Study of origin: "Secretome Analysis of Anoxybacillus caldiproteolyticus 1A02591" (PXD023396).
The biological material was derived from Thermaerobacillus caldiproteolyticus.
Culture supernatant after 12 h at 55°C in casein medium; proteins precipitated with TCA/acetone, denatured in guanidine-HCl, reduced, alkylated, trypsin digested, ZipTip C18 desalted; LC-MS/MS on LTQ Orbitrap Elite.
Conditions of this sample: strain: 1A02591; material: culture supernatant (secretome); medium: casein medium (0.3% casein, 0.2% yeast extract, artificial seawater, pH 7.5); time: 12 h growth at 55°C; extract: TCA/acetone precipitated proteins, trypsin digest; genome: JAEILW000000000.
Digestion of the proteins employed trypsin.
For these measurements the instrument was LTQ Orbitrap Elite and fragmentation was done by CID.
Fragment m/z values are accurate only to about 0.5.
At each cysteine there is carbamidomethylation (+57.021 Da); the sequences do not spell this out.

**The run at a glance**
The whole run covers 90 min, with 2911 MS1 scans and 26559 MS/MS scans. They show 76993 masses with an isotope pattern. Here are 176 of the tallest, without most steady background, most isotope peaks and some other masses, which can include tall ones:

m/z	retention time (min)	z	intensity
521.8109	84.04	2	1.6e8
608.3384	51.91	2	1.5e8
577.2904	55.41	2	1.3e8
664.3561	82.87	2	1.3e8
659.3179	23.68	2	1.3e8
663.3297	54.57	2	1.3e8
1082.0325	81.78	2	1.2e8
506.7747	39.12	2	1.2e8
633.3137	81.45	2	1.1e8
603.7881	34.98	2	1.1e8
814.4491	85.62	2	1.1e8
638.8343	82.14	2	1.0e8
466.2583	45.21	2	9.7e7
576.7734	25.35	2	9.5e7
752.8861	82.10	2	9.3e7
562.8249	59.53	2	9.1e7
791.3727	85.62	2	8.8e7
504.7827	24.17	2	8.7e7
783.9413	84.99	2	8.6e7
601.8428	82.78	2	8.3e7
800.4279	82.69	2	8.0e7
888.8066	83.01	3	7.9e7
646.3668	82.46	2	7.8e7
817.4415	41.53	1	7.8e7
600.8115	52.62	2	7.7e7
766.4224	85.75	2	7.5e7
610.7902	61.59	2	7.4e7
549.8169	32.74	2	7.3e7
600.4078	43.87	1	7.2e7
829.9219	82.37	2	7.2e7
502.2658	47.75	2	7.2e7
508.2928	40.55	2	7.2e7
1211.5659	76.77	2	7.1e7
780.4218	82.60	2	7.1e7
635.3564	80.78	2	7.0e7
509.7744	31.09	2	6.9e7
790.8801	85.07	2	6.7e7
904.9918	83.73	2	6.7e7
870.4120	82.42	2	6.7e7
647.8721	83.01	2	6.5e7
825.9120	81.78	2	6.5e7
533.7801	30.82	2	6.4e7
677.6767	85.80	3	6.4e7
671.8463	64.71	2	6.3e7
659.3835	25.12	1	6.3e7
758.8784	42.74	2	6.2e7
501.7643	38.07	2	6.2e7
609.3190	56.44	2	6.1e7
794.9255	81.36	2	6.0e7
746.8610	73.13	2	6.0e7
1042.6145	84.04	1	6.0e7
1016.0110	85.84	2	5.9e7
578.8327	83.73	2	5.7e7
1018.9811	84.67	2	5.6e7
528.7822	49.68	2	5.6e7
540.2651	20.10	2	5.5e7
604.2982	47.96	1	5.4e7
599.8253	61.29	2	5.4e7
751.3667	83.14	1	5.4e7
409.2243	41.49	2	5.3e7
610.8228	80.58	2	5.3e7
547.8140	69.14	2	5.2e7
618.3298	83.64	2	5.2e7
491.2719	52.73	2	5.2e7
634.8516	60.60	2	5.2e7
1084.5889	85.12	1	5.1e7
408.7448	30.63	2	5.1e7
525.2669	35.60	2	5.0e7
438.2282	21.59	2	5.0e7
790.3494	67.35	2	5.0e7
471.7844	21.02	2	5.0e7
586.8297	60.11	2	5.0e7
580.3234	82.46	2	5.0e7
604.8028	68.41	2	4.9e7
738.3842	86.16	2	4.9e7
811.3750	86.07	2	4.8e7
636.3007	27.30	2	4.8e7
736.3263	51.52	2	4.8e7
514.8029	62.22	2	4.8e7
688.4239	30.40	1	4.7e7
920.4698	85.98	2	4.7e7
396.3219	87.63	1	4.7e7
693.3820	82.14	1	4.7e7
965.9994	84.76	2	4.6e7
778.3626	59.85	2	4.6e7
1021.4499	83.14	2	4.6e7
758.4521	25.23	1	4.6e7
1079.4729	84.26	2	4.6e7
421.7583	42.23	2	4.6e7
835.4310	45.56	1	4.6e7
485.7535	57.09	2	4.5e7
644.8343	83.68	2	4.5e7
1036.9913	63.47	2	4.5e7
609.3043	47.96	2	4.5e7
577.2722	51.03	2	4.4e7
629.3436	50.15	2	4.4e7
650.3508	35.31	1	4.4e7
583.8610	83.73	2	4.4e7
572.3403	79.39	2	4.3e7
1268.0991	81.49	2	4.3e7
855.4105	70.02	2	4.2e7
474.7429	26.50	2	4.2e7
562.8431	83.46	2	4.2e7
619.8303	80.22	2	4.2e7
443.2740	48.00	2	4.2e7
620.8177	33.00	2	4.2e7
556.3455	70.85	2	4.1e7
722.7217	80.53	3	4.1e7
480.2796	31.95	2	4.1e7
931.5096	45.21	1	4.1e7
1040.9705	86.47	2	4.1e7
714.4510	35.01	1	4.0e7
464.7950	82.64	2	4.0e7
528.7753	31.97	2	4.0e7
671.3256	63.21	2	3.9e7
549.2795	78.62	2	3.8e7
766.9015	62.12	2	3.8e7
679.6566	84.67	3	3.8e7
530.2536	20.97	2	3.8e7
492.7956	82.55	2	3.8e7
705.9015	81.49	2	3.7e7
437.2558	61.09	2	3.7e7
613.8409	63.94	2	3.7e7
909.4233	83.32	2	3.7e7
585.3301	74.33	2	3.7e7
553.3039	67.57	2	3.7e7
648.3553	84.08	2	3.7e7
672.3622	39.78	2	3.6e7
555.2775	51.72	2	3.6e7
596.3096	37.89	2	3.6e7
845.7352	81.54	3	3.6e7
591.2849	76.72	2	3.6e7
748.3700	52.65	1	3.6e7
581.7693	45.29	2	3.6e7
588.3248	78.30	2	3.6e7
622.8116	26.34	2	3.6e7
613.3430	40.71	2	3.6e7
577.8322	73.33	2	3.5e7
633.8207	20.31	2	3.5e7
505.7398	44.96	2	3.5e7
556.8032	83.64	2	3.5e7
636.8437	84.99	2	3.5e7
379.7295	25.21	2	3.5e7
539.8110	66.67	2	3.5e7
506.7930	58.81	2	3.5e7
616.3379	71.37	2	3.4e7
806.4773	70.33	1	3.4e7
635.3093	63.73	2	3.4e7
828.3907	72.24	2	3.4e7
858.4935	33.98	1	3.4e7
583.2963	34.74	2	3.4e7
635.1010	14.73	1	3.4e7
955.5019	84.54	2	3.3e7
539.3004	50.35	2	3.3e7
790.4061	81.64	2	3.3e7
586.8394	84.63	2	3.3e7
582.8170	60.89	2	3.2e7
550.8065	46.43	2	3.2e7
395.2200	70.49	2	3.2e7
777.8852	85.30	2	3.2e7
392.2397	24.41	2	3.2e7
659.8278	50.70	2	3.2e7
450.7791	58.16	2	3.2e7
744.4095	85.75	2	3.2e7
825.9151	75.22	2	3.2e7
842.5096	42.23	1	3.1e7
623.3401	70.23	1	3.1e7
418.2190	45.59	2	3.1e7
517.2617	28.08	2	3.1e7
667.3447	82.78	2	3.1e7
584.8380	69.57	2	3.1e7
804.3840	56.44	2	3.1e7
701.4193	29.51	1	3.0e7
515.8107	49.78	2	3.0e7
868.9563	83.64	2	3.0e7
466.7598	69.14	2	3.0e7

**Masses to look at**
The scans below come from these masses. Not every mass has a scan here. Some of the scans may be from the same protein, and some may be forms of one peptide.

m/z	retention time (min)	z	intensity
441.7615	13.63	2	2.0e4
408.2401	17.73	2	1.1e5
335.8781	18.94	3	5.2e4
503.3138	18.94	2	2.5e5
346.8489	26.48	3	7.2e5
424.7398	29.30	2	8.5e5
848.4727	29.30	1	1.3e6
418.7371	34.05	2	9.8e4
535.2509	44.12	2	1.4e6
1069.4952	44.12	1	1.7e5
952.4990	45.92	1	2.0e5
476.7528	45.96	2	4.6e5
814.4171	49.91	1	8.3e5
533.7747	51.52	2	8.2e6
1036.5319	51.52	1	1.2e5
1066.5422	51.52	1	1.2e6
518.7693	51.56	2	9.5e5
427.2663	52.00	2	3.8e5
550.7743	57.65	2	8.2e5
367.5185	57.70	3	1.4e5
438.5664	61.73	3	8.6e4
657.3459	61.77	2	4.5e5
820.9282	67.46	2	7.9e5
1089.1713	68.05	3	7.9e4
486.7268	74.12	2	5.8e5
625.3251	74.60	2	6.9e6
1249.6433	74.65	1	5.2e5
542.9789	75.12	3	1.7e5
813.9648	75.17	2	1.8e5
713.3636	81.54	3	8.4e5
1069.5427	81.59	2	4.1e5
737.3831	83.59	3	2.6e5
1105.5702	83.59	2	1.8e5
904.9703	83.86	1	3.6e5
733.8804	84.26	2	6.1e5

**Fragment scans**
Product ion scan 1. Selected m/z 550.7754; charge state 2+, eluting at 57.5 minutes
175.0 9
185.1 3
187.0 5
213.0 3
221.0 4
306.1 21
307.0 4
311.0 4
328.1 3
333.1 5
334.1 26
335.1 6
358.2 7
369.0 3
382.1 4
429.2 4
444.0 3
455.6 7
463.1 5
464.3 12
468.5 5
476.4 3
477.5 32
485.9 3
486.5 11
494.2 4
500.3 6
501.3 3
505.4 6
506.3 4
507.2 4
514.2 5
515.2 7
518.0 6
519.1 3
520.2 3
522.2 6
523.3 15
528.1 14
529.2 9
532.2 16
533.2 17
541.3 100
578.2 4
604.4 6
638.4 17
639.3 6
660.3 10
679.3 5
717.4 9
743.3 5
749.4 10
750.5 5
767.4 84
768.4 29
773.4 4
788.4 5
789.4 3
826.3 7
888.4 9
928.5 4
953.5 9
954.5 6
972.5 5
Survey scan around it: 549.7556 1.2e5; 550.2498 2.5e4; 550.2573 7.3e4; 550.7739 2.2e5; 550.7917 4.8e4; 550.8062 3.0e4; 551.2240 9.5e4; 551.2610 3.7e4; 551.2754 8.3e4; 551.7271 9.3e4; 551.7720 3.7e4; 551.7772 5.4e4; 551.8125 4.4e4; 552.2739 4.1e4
Putative peptide: FWEDTFKK (almost certain, 99%)
Protein: Putative tricarboxylic transport membrane protein (HNR31_002915, A0A7V9Z8W0, Thermaerobacillus caldiproteolyticus)
Fragment assignments: 523.3 is y4, 638.4 is y5, 767.4 is y6, 953.5 is y7, 477.5 is y7^2+, 334.1 is b2, 463.1 is b3, 578.2 is b4, 679.3 is b5, 826.3 is b6, 954.5 is b7, 505.4 is y4-H2O, 749.4 is y6-H2O, 306.1 is a2, 639.3 is y5 M+1, 750.5 is y6-H2O M+1, 768.4 is y6 M+1

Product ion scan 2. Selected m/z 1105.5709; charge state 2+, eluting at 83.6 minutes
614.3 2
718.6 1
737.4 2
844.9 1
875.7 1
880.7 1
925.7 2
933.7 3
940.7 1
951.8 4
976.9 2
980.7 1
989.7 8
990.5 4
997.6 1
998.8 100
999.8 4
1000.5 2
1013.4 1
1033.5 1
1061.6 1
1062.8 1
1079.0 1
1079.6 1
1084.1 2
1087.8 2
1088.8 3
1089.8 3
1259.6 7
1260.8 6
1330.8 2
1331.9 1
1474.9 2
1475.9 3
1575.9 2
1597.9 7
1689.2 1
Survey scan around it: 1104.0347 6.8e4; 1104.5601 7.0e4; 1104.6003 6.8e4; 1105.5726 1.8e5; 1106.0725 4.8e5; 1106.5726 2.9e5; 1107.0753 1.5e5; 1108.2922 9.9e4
Putative peptide: VDPPILTGSAPEGTTELFHTK (highly likely, 90%)
Protein: Asparagine--tRNA ligase (asnS, A0A7V9Z6T7, Thermaerobacillus caldiproteolyticus)
Fragment assignments: 875.7 is y7, 1259.6 is y11, 1330.8 is y12, 1474.9 is y14, 998.8 is y19^2+, 951.8 is b10, 989.7 is y19-H2O^2+, 933.7 is b10-H2O, 1260.8 is y11 M+1, 1331.9 is y12 M+1, 1475.9 is y14 M+1

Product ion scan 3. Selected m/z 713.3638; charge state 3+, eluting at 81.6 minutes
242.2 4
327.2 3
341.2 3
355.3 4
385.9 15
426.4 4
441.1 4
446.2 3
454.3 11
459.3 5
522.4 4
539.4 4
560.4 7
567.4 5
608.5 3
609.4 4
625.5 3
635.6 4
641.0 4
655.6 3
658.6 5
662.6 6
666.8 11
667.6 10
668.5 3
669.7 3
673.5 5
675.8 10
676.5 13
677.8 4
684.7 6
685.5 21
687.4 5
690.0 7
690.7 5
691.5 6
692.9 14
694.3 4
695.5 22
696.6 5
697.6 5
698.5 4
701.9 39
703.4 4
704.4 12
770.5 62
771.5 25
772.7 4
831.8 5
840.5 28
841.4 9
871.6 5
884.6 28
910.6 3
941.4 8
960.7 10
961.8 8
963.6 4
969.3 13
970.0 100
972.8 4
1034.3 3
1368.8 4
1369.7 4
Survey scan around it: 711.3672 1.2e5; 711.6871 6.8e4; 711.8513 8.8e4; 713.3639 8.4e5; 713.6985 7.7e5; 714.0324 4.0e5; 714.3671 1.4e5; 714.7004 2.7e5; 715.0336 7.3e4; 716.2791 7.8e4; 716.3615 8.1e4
Putative peptide: AEGNSPFGYKDTTPLAQLTK (almost certain, 99%)
Protein: Putative tricarboxylic transport membrane protein (HNR31_002915, A0A7V9Z8W0, Thermaerobacillus caldiproteolyticus)
Fragment assignments: 560.4 is y5, 673.5 is y6, 770.5 is y7, 385.9 is y7^2+, 871.6 is y8, 608.5 is y11^2+, 840.5 is y15^2+, 969.3 is y18^2+, 459.3 is b5, 703.4 is b7, 1368.8 is b13, 960.7 is y18-H2O^2+, 441.1 is b5-H2O, 675.8 is b13-H2O^2+, 771.5 is y7 M+1, 1369.7 is b13 M+1

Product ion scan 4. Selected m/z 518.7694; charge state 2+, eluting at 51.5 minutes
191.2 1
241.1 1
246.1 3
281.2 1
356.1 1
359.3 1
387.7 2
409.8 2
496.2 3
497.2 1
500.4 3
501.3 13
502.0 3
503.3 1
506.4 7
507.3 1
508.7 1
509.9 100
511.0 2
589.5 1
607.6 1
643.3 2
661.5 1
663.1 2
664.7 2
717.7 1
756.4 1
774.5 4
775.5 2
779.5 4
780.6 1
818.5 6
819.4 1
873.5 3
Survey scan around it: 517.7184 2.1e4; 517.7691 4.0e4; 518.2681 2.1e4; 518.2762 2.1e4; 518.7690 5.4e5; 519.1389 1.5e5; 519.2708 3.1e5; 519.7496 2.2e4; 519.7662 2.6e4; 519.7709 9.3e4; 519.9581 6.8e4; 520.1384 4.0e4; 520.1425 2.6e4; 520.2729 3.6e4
Putative peptide: QEDGTFIVK (highly likely, 90%)
Fragment assignments: 246.1 is y2, 359.3 is y3, 506.4 is y4, 779.5 is y7, 774.5 is b7-NH3, 873.5 is b8-NH3, 509.9 is parent-H2O^2+, 507.3 is y4 M+1, 775.5 is b7-NH3 M+1, 780.6 is y7 M+1

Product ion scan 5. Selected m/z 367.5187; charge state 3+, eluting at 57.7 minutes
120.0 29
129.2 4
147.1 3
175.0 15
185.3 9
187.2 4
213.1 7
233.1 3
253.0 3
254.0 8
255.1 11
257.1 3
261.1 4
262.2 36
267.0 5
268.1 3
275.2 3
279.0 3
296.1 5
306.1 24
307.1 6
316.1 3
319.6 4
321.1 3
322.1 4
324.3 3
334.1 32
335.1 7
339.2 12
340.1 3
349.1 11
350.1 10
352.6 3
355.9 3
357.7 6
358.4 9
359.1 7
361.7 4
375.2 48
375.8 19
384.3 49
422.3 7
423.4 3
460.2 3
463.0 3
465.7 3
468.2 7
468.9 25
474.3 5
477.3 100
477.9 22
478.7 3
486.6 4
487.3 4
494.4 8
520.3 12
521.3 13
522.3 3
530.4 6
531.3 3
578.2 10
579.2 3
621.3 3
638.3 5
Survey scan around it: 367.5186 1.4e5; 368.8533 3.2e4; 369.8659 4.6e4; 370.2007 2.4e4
The same neutral mass as scan 1, at another charge and at about the same time. Recurring here: scan 1's b2, b4, y5 and y7^2+.
Putative peptide: FWEDTFKK (almost certain, 99%)
Protein: Putative tricarboxylic transport membrane protein (HNR31_002915, A0A7V9Z8W0, Thermaerobacillus caldiproteolyticus)
Fragment assignments: 147.1 is y1, 275.2 is y2, 422.3 is y3, 262.2 is y4^2+, 638.3 is y5, 384.3 is y6^2+, 477.3 is y7^2+, 334.1 is b2, 578.2 is b4, 477.9 is b7^2+, 375.2 is y6-H2O^2+, 306.1 is a2, 468.9 is b7-H2O^2+ or y7-NH3^2+, 120.0 is imm. F, 579.2 is b4 M+1

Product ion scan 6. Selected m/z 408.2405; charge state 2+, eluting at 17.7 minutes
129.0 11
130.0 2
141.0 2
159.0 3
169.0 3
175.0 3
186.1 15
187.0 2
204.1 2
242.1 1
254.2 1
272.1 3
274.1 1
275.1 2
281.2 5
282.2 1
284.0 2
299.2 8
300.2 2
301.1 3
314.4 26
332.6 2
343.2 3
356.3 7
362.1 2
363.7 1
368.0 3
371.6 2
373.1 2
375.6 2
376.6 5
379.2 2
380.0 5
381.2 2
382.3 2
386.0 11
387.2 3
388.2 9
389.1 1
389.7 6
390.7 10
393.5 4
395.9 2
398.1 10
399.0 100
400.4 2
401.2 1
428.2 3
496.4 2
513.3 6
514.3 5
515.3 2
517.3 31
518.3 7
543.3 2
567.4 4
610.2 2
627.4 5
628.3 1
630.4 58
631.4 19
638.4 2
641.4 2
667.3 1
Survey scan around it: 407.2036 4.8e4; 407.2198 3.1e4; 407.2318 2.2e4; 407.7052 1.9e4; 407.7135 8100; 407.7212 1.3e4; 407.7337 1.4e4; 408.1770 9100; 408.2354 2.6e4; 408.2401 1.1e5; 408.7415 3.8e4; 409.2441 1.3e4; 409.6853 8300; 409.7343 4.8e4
Putative peptide: GKIENVR (almost certain, 99%)
Protein: Phosphate propanoyltransferase (HNR31_001022, A0A7V9Z584, Thermaerobacillus caldiproteolyticus)
Fragment assignments: 175.0 is y1, 388.2 is y3, 517.3 is y4, 630.4 is y5, 186.1 is b2, 299.2 is b3, 428.2 is b4, 641.4 is b6, 169.0 is b2-NH3, 281.2 is b3-H2O, 399.0 is parent-H2O^2+, 389.1 is y3 M+1, 518.3 is y4 M+1, 631.4 is y5 M+1

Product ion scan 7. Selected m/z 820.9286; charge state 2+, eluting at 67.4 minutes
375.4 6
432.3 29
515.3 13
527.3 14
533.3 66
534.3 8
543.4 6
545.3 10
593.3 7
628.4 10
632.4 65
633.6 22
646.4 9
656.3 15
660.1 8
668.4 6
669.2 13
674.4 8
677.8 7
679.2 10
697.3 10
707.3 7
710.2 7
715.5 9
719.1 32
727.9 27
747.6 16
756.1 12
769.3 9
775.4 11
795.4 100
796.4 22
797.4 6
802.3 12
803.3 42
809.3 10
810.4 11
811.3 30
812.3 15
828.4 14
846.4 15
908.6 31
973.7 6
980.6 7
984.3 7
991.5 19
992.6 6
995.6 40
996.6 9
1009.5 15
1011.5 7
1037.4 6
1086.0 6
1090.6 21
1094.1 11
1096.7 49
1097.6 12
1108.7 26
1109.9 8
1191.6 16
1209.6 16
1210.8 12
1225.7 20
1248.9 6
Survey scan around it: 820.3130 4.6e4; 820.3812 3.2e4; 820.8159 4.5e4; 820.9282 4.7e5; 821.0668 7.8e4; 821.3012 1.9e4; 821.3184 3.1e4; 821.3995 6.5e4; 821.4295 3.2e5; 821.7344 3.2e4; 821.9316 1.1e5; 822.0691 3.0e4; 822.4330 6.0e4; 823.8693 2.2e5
Putative peptide: SVTQETSLYVTGTVR (almost certain, 99%)
Protein: Asparagine--tRNA ligase (asnS, A0A7V9Z6T7, Thermaerobacillus caldiproteolyticus)
Fragment assignments: 375.4 is y3, 432.3 is y4, 533.3 is y5, 632.4 is y6, 795.4 is y7, 908.6 is y8, 995.6 is y9, 1096.7 is y10, 1225.7 is y11, 727.9 is y13^2+, 545.3 is b5, 646.4 is b6, 846.4 is b8, 1009.5 is b9, 1108.7 is b10, 1209.6 is b11, 515.3 is y5-H2O, 668.4 is y12-H2O^2+, 719.1 is y13-H2O^2+, 527.3 is b5-H2O, 628.4 is b6-H2O, 828.4 is b8-H2O, 991.5 is b9-H2O, 1090.6 is b10-H2O, 1191.6 is b11-H2O, 534.3 is y5 M+1, 796.4 is y7 M+1, 992.6 is b9-H2O M+1, 996.6 is y9 M+1, 1097.6 is y10 M+1, 1109.9 is b10 M+1, 1210.8 is b11 M+1

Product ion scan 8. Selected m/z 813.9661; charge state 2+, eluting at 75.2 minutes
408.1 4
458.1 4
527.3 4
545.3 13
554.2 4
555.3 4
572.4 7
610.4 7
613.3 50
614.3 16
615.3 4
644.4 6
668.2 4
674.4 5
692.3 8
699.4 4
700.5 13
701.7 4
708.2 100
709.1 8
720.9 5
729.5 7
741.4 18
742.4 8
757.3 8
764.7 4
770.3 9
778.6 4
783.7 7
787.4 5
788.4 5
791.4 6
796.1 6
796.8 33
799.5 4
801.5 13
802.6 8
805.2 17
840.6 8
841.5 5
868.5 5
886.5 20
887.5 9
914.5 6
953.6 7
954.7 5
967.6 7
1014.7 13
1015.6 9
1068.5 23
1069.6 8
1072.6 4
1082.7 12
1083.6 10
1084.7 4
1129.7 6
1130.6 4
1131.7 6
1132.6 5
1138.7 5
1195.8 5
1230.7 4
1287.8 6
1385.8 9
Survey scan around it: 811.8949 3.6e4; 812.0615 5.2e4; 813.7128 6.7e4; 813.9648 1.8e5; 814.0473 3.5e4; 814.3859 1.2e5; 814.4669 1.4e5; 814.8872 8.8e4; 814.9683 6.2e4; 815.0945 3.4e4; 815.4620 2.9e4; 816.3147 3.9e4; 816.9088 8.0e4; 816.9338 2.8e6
Putative peptide: DTSKLELVKPPFPR (highly likely, 90%)
Protein: Asparagine--tRNA ligase (asnS, A0A7V9Z6T7, Thermaerobacillus caldiproteolyticus)
Fragment assignments: 613.3 is y5, 741.4 is y6, 840.6 is y7, 953.6 is y8, 1082.7 is y9, 1195.8 is y10, 545.3 is b5, 674.4 is b6, 787.4 is b7, 886.5 is b8, 1014.7 is b9, 527.3 is b5-H2O, 868.5 is b8-H2O, 805.2 is parent-H2O^2+, 614.3 is y5 M+1, 742.4 is y6 M+1, 841.5 is y7 M+1, 887.5 is b8 M+1, 954.7 is y8 M+1, 1015.6 is b9 M+1, 1083.6 is y9 M+1

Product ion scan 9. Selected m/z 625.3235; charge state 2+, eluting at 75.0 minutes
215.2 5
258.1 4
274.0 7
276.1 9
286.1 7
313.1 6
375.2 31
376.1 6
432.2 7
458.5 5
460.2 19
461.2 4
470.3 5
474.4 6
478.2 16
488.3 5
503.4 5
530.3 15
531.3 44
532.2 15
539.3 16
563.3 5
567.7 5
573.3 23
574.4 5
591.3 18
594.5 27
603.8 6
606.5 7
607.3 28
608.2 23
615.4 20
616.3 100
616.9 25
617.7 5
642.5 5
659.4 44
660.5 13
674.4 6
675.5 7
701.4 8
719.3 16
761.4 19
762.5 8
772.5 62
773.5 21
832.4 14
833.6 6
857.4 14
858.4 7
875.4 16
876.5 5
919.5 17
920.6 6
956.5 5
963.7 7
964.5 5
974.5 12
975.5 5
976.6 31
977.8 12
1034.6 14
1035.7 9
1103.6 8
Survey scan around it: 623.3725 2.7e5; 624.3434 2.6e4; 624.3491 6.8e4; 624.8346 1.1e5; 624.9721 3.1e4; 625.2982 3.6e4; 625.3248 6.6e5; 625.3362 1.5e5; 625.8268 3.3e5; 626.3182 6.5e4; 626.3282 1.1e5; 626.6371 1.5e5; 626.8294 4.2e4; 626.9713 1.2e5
Putative peptide: DGTGFIQGVVEK (almost certain, 99%)
Protein: Asparagine--tRNA ligase (asnS, A0A7V9Z6T7, Thermaerobacillus caldiproteolyticus)
Fragment assignments: 276.1 is y2, 375.2 is y3, 474.4 is y4, 531.3 is y5, 659.4 is y6, 772.5 is y7, 919.5 is y8, 976.6 is y9, 539.3 is y10^2+, 274.0 is b3, 478.2 is b5, 591.3 is b6, 719.3 is b7, 875.4 is b9, 974.5 is b10, 1103.6 is b11, 258.1 is y2-H2O, 530.3 is y10-H2O^2+, 313.1 is b4-H2O, 460.2 is b5-H2O, 573.3 is b6-H2O, 701.4 is b7-H2O, 857.4 is b9-H2O, 956.5 is b10-H2O, 563.3 is a6, 616.3 is parent-H2O^2+, 376.1 is y3 M+1, 532.2 is y5 M+1, 574.4 is b6-H2O M+1, 660.5 is y6 M+1, 773.5 is y7 M+1, 876.5 is b9 M+1, 920.6 is y8 M+1, 975.5 is b10 M+1

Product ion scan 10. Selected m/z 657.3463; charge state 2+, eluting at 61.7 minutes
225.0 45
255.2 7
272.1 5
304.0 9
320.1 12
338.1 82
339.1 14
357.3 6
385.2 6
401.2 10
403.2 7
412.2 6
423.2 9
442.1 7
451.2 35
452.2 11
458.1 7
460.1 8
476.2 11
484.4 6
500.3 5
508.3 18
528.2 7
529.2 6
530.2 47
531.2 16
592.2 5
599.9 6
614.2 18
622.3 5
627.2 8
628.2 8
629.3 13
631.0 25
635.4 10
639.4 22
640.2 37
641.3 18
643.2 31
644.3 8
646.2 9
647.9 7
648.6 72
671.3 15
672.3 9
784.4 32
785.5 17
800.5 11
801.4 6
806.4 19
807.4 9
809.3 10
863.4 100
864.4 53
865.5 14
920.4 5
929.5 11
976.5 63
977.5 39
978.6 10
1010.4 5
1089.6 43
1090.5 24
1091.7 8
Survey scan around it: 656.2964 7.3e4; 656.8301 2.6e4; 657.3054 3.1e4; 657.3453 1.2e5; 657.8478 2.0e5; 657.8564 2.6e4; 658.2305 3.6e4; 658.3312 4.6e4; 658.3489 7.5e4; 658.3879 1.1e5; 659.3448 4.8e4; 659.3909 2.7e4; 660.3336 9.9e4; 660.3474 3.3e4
Putative peptide: SHLIGYLPEER (almost certain, 99%)
Protein: ABC-2 type transport system ATP-binding protein (HNR31_001564, A0A7W0BYB8, Thermaerobacillus caldiproteolyticus)
Fragment assignments: 304.0 is y2, 530.2 is y4, 643.2 is y5, 806.4 is y6, 863.4 is y7, 976.5 is y8, 1089.6 is y9, 225.0 is b2, 338.1 is b3, 451.2 is b4, 508.3 is b5, 671.3 is b6, 784.4 is b7, 1010.4 is b9, 320.1 is b3-H2O, 423.2 is a4, 648.6 is parent-H2O^2+, 452.2 is b4 M+1, 531.2 is y4 M+1, 644.3 is y5 M+1, 785.5 is b7 M+1, 807.4 is y6 M+1, 864.4 is y7 M+1, 977.5 is y8 M+1, 1090.5 is y9 M+1

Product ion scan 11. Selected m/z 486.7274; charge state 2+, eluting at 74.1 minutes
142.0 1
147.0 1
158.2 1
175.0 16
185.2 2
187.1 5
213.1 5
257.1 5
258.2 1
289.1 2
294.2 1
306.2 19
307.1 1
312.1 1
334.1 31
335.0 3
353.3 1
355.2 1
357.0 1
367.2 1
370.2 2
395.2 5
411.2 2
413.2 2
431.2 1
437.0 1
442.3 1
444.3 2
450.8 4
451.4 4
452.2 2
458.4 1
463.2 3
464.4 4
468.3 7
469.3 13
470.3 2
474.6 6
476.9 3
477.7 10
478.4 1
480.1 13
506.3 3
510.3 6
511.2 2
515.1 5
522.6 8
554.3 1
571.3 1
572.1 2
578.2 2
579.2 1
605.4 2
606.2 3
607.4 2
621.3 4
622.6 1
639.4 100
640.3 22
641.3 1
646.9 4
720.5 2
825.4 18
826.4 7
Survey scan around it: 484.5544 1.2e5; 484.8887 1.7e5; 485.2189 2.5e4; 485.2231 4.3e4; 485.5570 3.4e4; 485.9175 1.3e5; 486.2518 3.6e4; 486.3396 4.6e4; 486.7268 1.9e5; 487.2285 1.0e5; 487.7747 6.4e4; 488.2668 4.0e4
Against scan 5, this peptide measures about 128.09 Da lighter. Shared peaks include scan 5's b2 and b4. Moved by the same mass: scan 5's y5 to 510.3 (y4 here).
Putative peptide: FWEDTFK (almost certain, 99%)
Protein: Putative tricarboxylic transport membrane protein (HNR31_002915, A0A7V9Z8W0, Thermaerobacillus caldiproteolyticus)
Fragment assignments: 395.2 is y3, 510.3 is y4, 639.4 is y5, 825.4 is y6, 334.1 is b2, 463.2 is b3, 578.2 is b4, 621.3 is y5-H2O, 306.2 is a2, 477.7 is parent-H2O^2+, 511.2 is y4 M+1, 579.2 is b4 M+1, 640.3 is y5 M+1

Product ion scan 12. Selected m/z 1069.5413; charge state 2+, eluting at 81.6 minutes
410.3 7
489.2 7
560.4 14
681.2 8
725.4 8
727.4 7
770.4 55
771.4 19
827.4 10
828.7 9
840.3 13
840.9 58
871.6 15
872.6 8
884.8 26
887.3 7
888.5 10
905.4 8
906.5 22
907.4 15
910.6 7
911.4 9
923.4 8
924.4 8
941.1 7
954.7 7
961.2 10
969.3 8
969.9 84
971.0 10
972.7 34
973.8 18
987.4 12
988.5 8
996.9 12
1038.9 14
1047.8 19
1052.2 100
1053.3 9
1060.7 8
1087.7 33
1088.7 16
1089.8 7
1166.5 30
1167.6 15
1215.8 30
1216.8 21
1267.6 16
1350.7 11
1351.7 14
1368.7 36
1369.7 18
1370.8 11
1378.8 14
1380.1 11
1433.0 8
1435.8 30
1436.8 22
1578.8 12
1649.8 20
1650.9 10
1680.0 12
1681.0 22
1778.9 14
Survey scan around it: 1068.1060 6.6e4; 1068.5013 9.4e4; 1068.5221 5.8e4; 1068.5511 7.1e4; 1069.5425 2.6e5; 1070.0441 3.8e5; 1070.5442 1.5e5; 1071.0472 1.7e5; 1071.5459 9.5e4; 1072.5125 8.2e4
The same neutral mass as scan 3, in a different charge state and at about the same time. The peaks in common include that scan's b13, y5, y7, y8 and y15^2+.
Putative peptide: AEGNSPFGYKDTTPLAQLTK (almost certain, 99%)
Protein: Putative tricarboxylic transport membrane protein (HNR31_002915, A0A7V9Z8W0, Thermaerobacillus caldiproteolyticus)
Fragment assignments: 489.2 is y4, 560.4 is y5, 770.4 is y7, 871.6 is y8, 972.7 is y9, 1087.7 is y10, 1215.8 is y11, 1378.8 is y12, 1435.8 is y13, 1680.0 is y15, 840.9 is y15^2+, 941.1 is y17^2+, 969.9 is y18^2+, 923.4 is b9, 1166.5 is b11, 1267.6 is b12, 1368.7 is b13, 1578.8 is b15, 1649.8 is b16, 954.7 is y9-H2O, 681.2 is y12-H2O^2+, 905.4 is b9-H2O, 906.5 is b9-NH3, 1350.7 is b13-H2O, 1351.7 is b13-NH3, 1060.7 is parent-H2O^2+, 771.4 is y7 M+1, 872.6 is y8 M+1, 907.4 is b9-NH3 M+1, 973.8 is y9 M+1, 1088.7 is y10 M+1, 1167.6 is b11 M+1, 1216.8 is y11 M+1, 1369.7 is b13 M+1, 1436.8 is y13 M+1, 1650.9 is b16 M+1

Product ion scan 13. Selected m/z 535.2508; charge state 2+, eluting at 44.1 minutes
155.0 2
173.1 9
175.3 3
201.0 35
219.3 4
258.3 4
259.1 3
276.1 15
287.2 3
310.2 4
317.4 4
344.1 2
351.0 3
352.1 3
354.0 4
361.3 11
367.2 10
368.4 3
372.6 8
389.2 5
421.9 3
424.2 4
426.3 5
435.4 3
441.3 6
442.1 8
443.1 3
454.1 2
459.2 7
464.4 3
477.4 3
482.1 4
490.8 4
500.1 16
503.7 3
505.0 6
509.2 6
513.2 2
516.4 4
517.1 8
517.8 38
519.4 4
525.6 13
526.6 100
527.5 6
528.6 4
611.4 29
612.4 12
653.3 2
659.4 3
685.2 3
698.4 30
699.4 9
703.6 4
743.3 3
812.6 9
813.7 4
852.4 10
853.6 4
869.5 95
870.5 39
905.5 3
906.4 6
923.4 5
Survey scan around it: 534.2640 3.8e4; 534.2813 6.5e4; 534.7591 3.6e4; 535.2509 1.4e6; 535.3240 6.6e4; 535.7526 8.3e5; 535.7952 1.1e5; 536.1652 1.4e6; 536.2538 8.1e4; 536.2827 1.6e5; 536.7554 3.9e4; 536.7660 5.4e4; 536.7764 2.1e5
Against scan 12, this peptide measures about 1068.58 Da lighter. Recurring here: that scan's b9. Moved by the same mass: scan 12's y12 to 310.2 (y2 here), y13 to 367.2 (y3 here), y15 to 611.4 (y5 here).
Putative peptide: AEGNSPFGYK (almost certain, 99%)
Protein: Putative tricarboxylic transport membrane protein (HNR31_002915, A0A7V9Z8W0, Thermaerobacillus caldiproteolyticus)
Fragment assignments: 310.2 is y2, 367.2 is y3, 611.4 is y5, 698.4 is y6, 812.6 is y7, 869.5 is y8, 500.1 is y9^2+, 201.0 is b2, 258.3 is b3, 459.2 is b5, 923.4 is b9, 852.4 is y8-NH3, 441.3 is b5-H2O, 743.3 is b8-NH3, 906.4 is b9-NH3, 173.1 is a2, 344.1 is a4, 526.6 is parent-H2O^2+, 612.4 is y5 M+1, 699.4 is y6 M+1, 813.7 is y7 M+1, 853.6 is y8-NH3 M+1, 870.5 is y8 M+1

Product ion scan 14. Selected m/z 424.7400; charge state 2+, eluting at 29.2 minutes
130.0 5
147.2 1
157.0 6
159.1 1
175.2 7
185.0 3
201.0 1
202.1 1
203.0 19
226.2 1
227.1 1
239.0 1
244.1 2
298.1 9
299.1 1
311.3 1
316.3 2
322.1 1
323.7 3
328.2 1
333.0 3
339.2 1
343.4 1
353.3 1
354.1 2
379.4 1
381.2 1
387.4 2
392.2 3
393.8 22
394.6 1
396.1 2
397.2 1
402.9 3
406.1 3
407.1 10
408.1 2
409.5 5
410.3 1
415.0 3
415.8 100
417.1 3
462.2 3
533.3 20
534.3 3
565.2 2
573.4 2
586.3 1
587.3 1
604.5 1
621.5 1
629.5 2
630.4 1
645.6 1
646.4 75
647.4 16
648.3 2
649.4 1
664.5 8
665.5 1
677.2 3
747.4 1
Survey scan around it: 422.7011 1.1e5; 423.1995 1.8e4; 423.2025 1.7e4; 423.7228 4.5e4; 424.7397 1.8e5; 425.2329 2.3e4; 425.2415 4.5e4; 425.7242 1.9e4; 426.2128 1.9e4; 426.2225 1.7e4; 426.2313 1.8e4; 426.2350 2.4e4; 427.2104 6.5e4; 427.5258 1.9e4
Putative peptide: TTIAEVSK (almost certain, 99%)
Protein: Asparagine--tRNA ligase (asnS, A0A7V9Z6T7, Thermaerobacillus caldiproteolyticus)
Fragment assignments: 462.2 is y4, 533.3 is y5, 646.4 is y6, 323.7 is y6^2+, 203.0 is b2, 130.0 is y1-NH3, 185.0 is b2-H2O, 298.1 is b3-H2O, 175.2 is a2, 415.8 is parent-H2O^2+, 534.3 is y5 M+1, 647.4 is y6 M+1

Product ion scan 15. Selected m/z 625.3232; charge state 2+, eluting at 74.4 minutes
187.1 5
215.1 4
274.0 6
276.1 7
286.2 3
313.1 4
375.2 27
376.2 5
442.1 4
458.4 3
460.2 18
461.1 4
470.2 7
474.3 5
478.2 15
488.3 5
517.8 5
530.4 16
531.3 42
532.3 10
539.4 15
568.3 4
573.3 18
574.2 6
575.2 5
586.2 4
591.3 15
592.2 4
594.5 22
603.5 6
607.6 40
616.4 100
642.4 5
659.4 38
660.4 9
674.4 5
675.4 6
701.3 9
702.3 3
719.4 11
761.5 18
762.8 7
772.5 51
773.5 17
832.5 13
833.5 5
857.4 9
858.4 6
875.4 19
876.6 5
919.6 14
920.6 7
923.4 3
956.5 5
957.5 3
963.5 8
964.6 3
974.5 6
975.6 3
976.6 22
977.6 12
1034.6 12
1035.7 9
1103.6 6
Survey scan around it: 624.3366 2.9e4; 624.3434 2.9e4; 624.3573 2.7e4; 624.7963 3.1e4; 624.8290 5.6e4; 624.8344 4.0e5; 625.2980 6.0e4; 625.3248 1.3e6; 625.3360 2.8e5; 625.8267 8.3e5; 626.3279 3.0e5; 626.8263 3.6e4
The same precursor as scan 9. Recurring here: that scan's y3, y4, y5, y6, y7, y8, y9 and y10^2+.
Putative peptide: DGTGFIQGVVEK (almost certain, 99%)
Protein: Asparagine--tRNA ligase (asnS, A0A7V9Z6T7, Thermaerobacillus caldiproteolyticus)
Fragment assignments: 276.1 is y2, 375.2 is y3, 474.3 is y4, 531.3 is y5, 659.4 is y6, 772.5 is y7, 919.6 is y8, 976.6 is y9, 539.4 is y10^2+, 274.0 is b3, 478.2 is b5, 591.3 is b6, 719.4 is b7, 875.4 is b9, 974.5 is b10, 1103.6 is b11, 642.4 is y6-NH3, 530.4 is y10-H2O^2+, 313.1 is b4-H2O, 460.2 is b5-H2O, 573.3 is b6-H2O, 701.3 is b7-H2O, 857.4 is b9-H2O, 956.5 is b10-H2O, 616.4 is parent-H2O^2+, 376.2 is y3 M+1, 461.1 is b5-H2O M+1, 532.3 is y5 M+1, 574.2 is b6-H2O M+1, 592.2 is b6 M+1, 660.4 is y6 M+1, 773.5 is y7 M+1, 876.6 is b9 M+1, 920.6 is y8 M+1, 975.6 is b10 M+1, 977.6 is y9 M+1

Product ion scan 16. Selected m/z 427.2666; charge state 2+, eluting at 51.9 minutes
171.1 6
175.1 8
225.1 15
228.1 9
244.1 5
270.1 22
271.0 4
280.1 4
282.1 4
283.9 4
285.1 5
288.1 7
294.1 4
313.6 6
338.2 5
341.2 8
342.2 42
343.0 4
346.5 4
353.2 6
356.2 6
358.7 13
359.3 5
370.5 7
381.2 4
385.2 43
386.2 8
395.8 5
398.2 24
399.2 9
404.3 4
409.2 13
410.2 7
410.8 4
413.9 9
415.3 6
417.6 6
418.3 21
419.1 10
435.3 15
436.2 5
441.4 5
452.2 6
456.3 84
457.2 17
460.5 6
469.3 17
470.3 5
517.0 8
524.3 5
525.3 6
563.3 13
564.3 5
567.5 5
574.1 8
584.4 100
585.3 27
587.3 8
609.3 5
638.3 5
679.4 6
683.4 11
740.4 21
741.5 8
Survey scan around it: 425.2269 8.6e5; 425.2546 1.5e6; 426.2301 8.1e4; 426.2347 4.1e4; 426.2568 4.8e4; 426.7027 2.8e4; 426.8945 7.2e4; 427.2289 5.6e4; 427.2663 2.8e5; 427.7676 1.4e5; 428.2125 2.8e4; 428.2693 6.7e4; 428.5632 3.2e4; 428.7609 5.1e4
Putative peptide: LGVQAPIR (almost certain, 99%)
Protein: Phosphate propanoyltransferase (HNR31_001022, A0A7V9Z584, Thermaerobacillus caldiproteolyticus)
Fragment assignments: 175.1 is y1, 288.1 is y2, 385.2 is y3, 456.3 is y4, 584.4 is y5, 683.4 is y6, 342.2 is y6^2+, 740.4 is y7, 171.1 is b2, 270.1 is b3, 398.2 is b4, 469.3 is b5, 679.4 is b7, 381.2 is b4-NH3, 452.2 is b5-NH3, 418.3 is parent-H2O^2+, 386.2 is y3 M+1, 399.2 is b4 M+1, 457.2 is y4 M+1, 470.3 is b5 M+1, 585.3 is y5 M+1, 741.5 is y7 M+1

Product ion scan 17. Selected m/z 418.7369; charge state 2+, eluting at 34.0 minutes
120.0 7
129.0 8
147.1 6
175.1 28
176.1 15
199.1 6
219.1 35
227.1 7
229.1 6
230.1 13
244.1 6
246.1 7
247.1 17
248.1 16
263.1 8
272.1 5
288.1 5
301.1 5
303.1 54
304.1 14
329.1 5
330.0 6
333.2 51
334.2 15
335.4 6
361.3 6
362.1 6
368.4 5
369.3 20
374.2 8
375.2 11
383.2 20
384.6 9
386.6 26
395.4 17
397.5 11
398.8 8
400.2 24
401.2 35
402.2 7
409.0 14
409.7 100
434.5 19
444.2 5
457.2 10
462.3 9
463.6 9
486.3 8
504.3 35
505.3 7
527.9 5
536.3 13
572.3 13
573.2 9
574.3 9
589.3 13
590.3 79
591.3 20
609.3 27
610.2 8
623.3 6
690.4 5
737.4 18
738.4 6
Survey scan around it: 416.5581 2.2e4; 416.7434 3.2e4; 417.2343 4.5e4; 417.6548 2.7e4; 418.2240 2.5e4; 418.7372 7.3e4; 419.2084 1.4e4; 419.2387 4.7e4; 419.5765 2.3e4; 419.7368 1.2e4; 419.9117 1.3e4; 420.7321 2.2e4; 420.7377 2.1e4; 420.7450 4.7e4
Putative peptide: unassigned

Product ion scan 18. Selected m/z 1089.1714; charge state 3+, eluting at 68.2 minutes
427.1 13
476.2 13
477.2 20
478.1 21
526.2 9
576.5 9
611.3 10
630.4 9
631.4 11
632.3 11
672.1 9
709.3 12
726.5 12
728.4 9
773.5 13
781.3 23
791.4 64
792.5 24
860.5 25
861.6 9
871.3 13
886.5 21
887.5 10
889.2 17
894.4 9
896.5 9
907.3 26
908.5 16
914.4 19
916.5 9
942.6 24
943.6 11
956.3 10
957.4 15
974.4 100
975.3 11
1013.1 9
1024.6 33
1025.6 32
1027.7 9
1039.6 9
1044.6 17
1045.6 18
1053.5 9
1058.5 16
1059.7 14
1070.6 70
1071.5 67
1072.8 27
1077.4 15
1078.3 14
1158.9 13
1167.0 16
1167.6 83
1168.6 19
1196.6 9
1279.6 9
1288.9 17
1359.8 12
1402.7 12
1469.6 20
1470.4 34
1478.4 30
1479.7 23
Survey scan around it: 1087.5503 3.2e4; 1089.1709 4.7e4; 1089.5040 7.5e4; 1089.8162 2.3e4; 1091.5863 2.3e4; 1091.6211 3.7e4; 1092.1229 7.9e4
Putative peptide: QTMTVENKPGGGGAVFMAEYATQDKNNDYK with an M+1 precursor (highly likely, 90%)
Protein: Putative tricarboxylic transport membrane protein (HNR31_002915, A0A7V9Z8W0, Thermaerobacillus caldiproteolyticus)
Fragment assignments: 781.3 is y6, 896.5 is y7, 1024.6 is y8, 1196.6 is y10, 1359.8 is y11, 1167.0 is y22^2+, 889.2 is b18^2+, 1070.6 is b21^2+, 1478.4 is b28^2+, 914.4 is b8-H2O

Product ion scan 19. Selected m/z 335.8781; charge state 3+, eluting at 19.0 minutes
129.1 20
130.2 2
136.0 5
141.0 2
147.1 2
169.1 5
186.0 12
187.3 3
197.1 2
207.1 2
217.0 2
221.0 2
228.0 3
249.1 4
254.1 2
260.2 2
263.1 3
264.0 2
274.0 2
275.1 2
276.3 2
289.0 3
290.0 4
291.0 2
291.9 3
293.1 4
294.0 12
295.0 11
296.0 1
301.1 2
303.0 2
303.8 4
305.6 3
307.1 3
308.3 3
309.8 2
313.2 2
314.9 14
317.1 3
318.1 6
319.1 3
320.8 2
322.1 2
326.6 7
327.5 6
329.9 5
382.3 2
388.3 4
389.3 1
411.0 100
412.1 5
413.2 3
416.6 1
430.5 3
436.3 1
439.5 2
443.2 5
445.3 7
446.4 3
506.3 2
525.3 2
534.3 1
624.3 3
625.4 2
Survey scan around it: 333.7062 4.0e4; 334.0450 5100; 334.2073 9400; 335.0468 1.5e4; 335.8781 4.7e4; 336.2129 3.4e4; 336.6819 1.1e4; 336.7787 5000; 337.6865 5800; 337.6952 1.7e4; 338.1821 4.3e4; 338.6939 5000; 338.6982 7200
Putative peptide: GKPVVHGALK (highly likely, 85%); anything else (less likely, 15%)
Protein: ABC-2 type transport system ATP-binding protein (HNR31_001564, A0A7W0BYB8, Thermaerobacillus caldiproteolyticus)
Fragment assignments: 260.2 is y2, 388.3 is y4, 624.3 is y6, 411.0 is y8^2+, 186.0 is b2, 129.1 is y1-H2O, 389.3 is y4 M+1

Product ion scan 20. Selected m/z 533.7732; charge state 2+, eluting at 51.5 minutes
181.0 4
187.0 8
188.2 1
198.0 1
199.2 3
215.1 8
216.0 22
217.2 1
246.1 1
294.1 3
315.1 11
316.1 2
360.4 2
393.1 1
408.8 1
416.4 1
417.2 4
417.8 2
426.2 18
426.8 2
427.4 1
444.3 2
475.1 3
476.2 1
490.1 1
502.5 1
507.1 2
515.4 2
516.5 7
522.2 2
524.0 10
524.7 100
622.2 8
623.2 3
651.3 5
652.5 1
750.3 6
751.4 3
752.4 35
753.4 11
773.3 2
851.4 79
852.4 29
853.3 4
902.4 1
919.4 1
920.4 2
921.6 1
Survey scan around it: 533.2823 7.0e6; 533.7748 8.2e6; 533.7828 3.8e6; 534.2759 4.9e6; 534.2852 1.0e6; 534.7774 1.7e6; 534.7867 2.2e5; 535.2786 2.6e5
Putative peptide: SQVTEEVFK (almost certain, 99%)
Protein: Asparagine--tRNA ligase (asnS, A0A7V9Z6T7, Thermaerobacillus caldiproteolyticus)
Fragment assignments: 294.1 is y2, 522.2 is y4, 651.3 is y5, 752.4 is y6, 851.4 is y7, 426.2 is y7^2+, 216.0 is b2, 315.1 is b3, 773.3 is b7, 920.4 is b8, 417.2 is y7-H2O^2+, 199.2 is b2-NH3, 524.7 is parent-H2O^2+, 652.5 is y5 M+1, 753.4 is y6 M+1, 852.4 is y7 M+1

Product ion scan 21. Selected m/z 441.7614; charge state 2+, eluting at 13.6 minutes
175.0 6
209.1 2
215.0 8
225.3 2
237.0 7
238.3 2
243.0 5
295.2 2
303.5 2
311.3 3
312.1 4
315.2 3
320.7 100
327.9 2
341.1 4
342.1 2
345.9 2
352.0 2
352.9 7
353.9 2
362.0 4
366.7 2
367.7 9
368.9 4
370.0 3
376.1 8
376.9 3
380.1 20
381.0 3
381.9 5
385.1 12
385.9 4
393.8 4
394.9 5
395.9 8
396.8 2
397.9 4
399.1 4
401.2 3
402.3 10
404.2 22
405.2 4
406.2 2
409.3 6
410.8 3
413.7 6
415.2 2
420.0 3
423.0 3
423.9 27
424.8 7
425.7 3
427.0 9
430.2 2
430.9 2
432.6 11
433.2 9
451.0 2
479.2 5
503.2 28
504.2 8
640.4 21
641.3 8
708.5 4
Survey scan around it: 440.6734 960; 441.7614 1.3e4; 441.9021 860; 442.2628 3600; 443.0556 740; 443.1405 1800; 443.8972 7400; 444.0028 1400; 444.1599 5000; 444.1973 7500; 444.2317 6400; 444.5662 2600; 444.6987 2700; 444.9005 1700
Putative peptide: LEHVTKR (almost certain, 99%)
Protein: ABC-2 type transport system ATP-binding protein (HNR31_001564, A0A7W0BYB8, Thermaerobacillus caldiproteolyticus)
Fragment assignments: 175.0 is y1, 404.2 is y3, 503.2 is y4, 640.4 is y5, 320.7 is y5^2+, 385.1 is y6^2+, 243.0 is b2, 380.1 is b3, 479.2 is b4, 708.5 is b6, 376.1 is y6-H2O^2+, 215.0 is a2, 432.6 is parent-H2O^2+, 381.0 is b3 M+1, 405.2 is y3 M+1, 504.2 is y4 M+1, 641.3 is y5 M+1

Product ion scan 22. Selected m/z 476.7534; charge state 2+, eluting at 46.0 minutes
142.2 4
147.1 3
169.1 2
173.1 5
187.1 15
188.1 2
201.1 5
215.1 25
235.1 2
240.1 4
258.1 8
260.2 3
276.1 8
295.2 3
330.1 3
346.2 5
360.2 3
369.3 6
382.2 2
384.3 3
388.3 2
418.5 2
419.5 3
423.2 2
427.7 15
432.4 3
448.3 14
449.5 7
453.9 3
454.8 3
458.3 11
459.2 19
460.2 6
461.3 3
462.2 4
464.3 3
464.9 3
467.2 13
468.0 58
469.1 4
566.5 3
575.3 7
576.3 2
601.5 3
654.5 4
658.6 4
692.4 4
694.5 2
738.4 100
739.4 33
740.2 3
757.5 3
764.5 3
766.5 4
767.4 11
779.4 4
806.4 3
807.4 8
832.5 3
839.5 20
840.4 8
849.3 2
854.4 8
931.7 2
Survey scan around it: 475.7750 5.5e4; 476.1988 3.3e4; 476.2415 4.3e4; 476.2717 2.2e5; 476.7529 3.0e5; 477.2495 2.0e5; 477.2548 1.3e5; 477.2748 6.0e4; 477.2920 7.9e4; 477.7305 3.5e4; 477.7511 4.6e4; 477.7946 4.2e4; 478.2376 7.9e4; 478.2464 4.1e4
Putative peptide: ITYDEAIK (highly likely, 90%)
Protein: Asparagine--tRNA ligase (asnS, A0A7V9Z6T7, Thermaerobacillus caldiproteolyticus)
Fragment assignments: 147.1 is y1, 260.2 is y2, 575.3 is y5, 738.4 is y6, 839.5 is y7, 215.1 is b2, 806.4 is b7, 360.2 is b3-H2O, 187.1 is a2, 468.0 is parent-H2O^2+, 576.3 is y5 M+1, 739.4 is y6 M+1, 840.4 is y7 M+1

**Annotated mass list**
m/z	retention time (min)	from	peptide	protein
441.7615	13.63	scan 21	LEHVTKR	ABC-2 type transport system ATP-binding protein (A0A7W0BYB8)
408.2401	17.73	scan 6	GKIENVR	Phosphate propanoyltransferase (A0A7V9Z584)
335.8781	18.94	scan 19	GKPVVHGALK	ABC-2 type transport system ATP-binding protein (A0A7W0BYB8)
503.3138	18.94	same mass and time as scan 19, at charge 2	GKPVVHGALK	ABC-2 type transport system ATP-binding protein (A0A7W0BYB8)
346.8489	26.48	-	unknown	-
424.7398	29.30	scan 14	TTIAEVSK	asnS
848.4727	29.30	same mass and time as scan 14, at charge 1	TTIAEVSK	asnS
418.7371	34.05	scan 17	unknown	-
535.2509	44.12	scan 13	AEGNSPFGYK	Putative tricarboxylic transport membrane protein (A0A7V9Z8W0)
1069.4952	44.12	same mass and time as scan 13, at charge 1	AEGNSPFGYK	Putative tricarboxylic transport membrane protein (A0A7V9Z8W0)
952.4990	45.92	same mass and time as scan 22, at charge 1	ITYDEAIK	asnS
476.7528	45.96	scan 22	ITYDEAIK	asnS
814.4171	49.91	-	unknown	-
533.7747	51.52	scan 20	SQVTEEVFK	asnS
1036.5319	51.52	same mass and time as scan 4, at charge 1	QEDGTFIVK	-
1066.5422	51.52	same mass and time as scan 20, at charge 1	SQVTEEVFK	asnS
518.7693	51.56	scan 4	QEDGTFIVK	-
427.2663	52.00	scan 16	LGVQAPIR	Phosphate propanoyltransferase (A0A7V9Z584)
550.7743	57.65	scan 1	FWEDTFKK	Putative tricarboxylic transport membrane protein (A0A7V9Z8W0)
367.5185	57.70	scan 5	FWEDTFKK	Putative tricarboxylic transport membrane protein (A0A7V9Z8W0)
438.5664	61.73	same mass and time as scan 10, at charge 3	SHLIGYLPEER	ABC-2 type transport system ATP-binding protein (A0A7W0BYB8)
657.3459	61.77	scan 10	SHLIGYLPEER	ABC-2 type transport system ATP-binding protein (A0A7W0BYB8)
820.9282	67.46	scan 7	SVTQETSLYVTGTVR	asnS
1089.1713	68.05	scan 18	QTMTVENKPGGGGAVFMAEYATQDKNNDYK with an M+1 precursor	Putative tricarboxylic transport membrane protein (A0A7V9Z8W0)
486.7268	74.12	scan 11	FWEDTFK	Putative tricarboxylic transport membrane protein (A0A7V9Z8W0)
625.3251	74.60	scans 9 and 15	DGTGFIQGVVEK	asnS
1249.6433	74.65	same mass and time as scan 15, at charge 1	DGTGFIQGVVEK	asnS
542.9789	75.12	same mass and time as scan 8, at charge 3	DTSKLELVKPPFPR	asnS
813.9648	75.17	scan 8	DTSKLELVKPPFPR	asnS
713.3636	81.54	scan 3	AEGNSPFGYKDTTPLAQLTK	Putative tricarboxylic transport membrane protein (A0A7V9Z8W0)
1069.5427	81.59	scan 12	AEGNSPFGYKDTTPLAQLTK	Putative tricarboxylic transport membrane protein (A0A7V9Z8W0)
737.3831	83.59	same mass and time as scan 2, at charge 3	VDPPILTGSAPEGTTELFHTK	asnS
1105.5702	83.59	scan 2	VDPPILTGSAPEGTTELFHTK	asnS
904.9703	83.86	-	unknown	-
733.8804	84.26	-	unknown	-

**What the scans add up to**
- Scans 1, 3, 5, 11, 12, 13 and 18: 5 peptides of Putative tricarboxylic transport membrane protein (HNR31_002915, A0A7V9Z8W0, Thermaerobacillus caldiproteolyticus). These scans cover residues 71-100, 115-134 and 282-289 of its 337 residues.
- Scans 2, 7, 8, 9, 14, 15, 20 and 22: 7 peptides of Asparagine--tRNA ligase (asnS, A0A7V9Z6T7, Thermaerobacillus caldiproteolyticus). These scans cover residues 3-10, 38-58, 62-76, 152-172 and 263-284 of its 430 residues.
- Scans 6 and 16: 2 peptides of Phosphate propanoyltransferase (HNR31_001022, A0A7V9Z584, Thermaerobacillus caldiproteolyticus). These scans cover residues 54-60 and 81-88 of its 188 residues.
- Scans 10, 19 and 21: 3 peptides of ABC-2 type transport system ATP-binding protein (HNR31_001564, A0A7W0BYB8, Thermaerobacillus caldiproteolyticus). These scans cover residues 5-11, 71-81 and 206-215 of its 299 residues.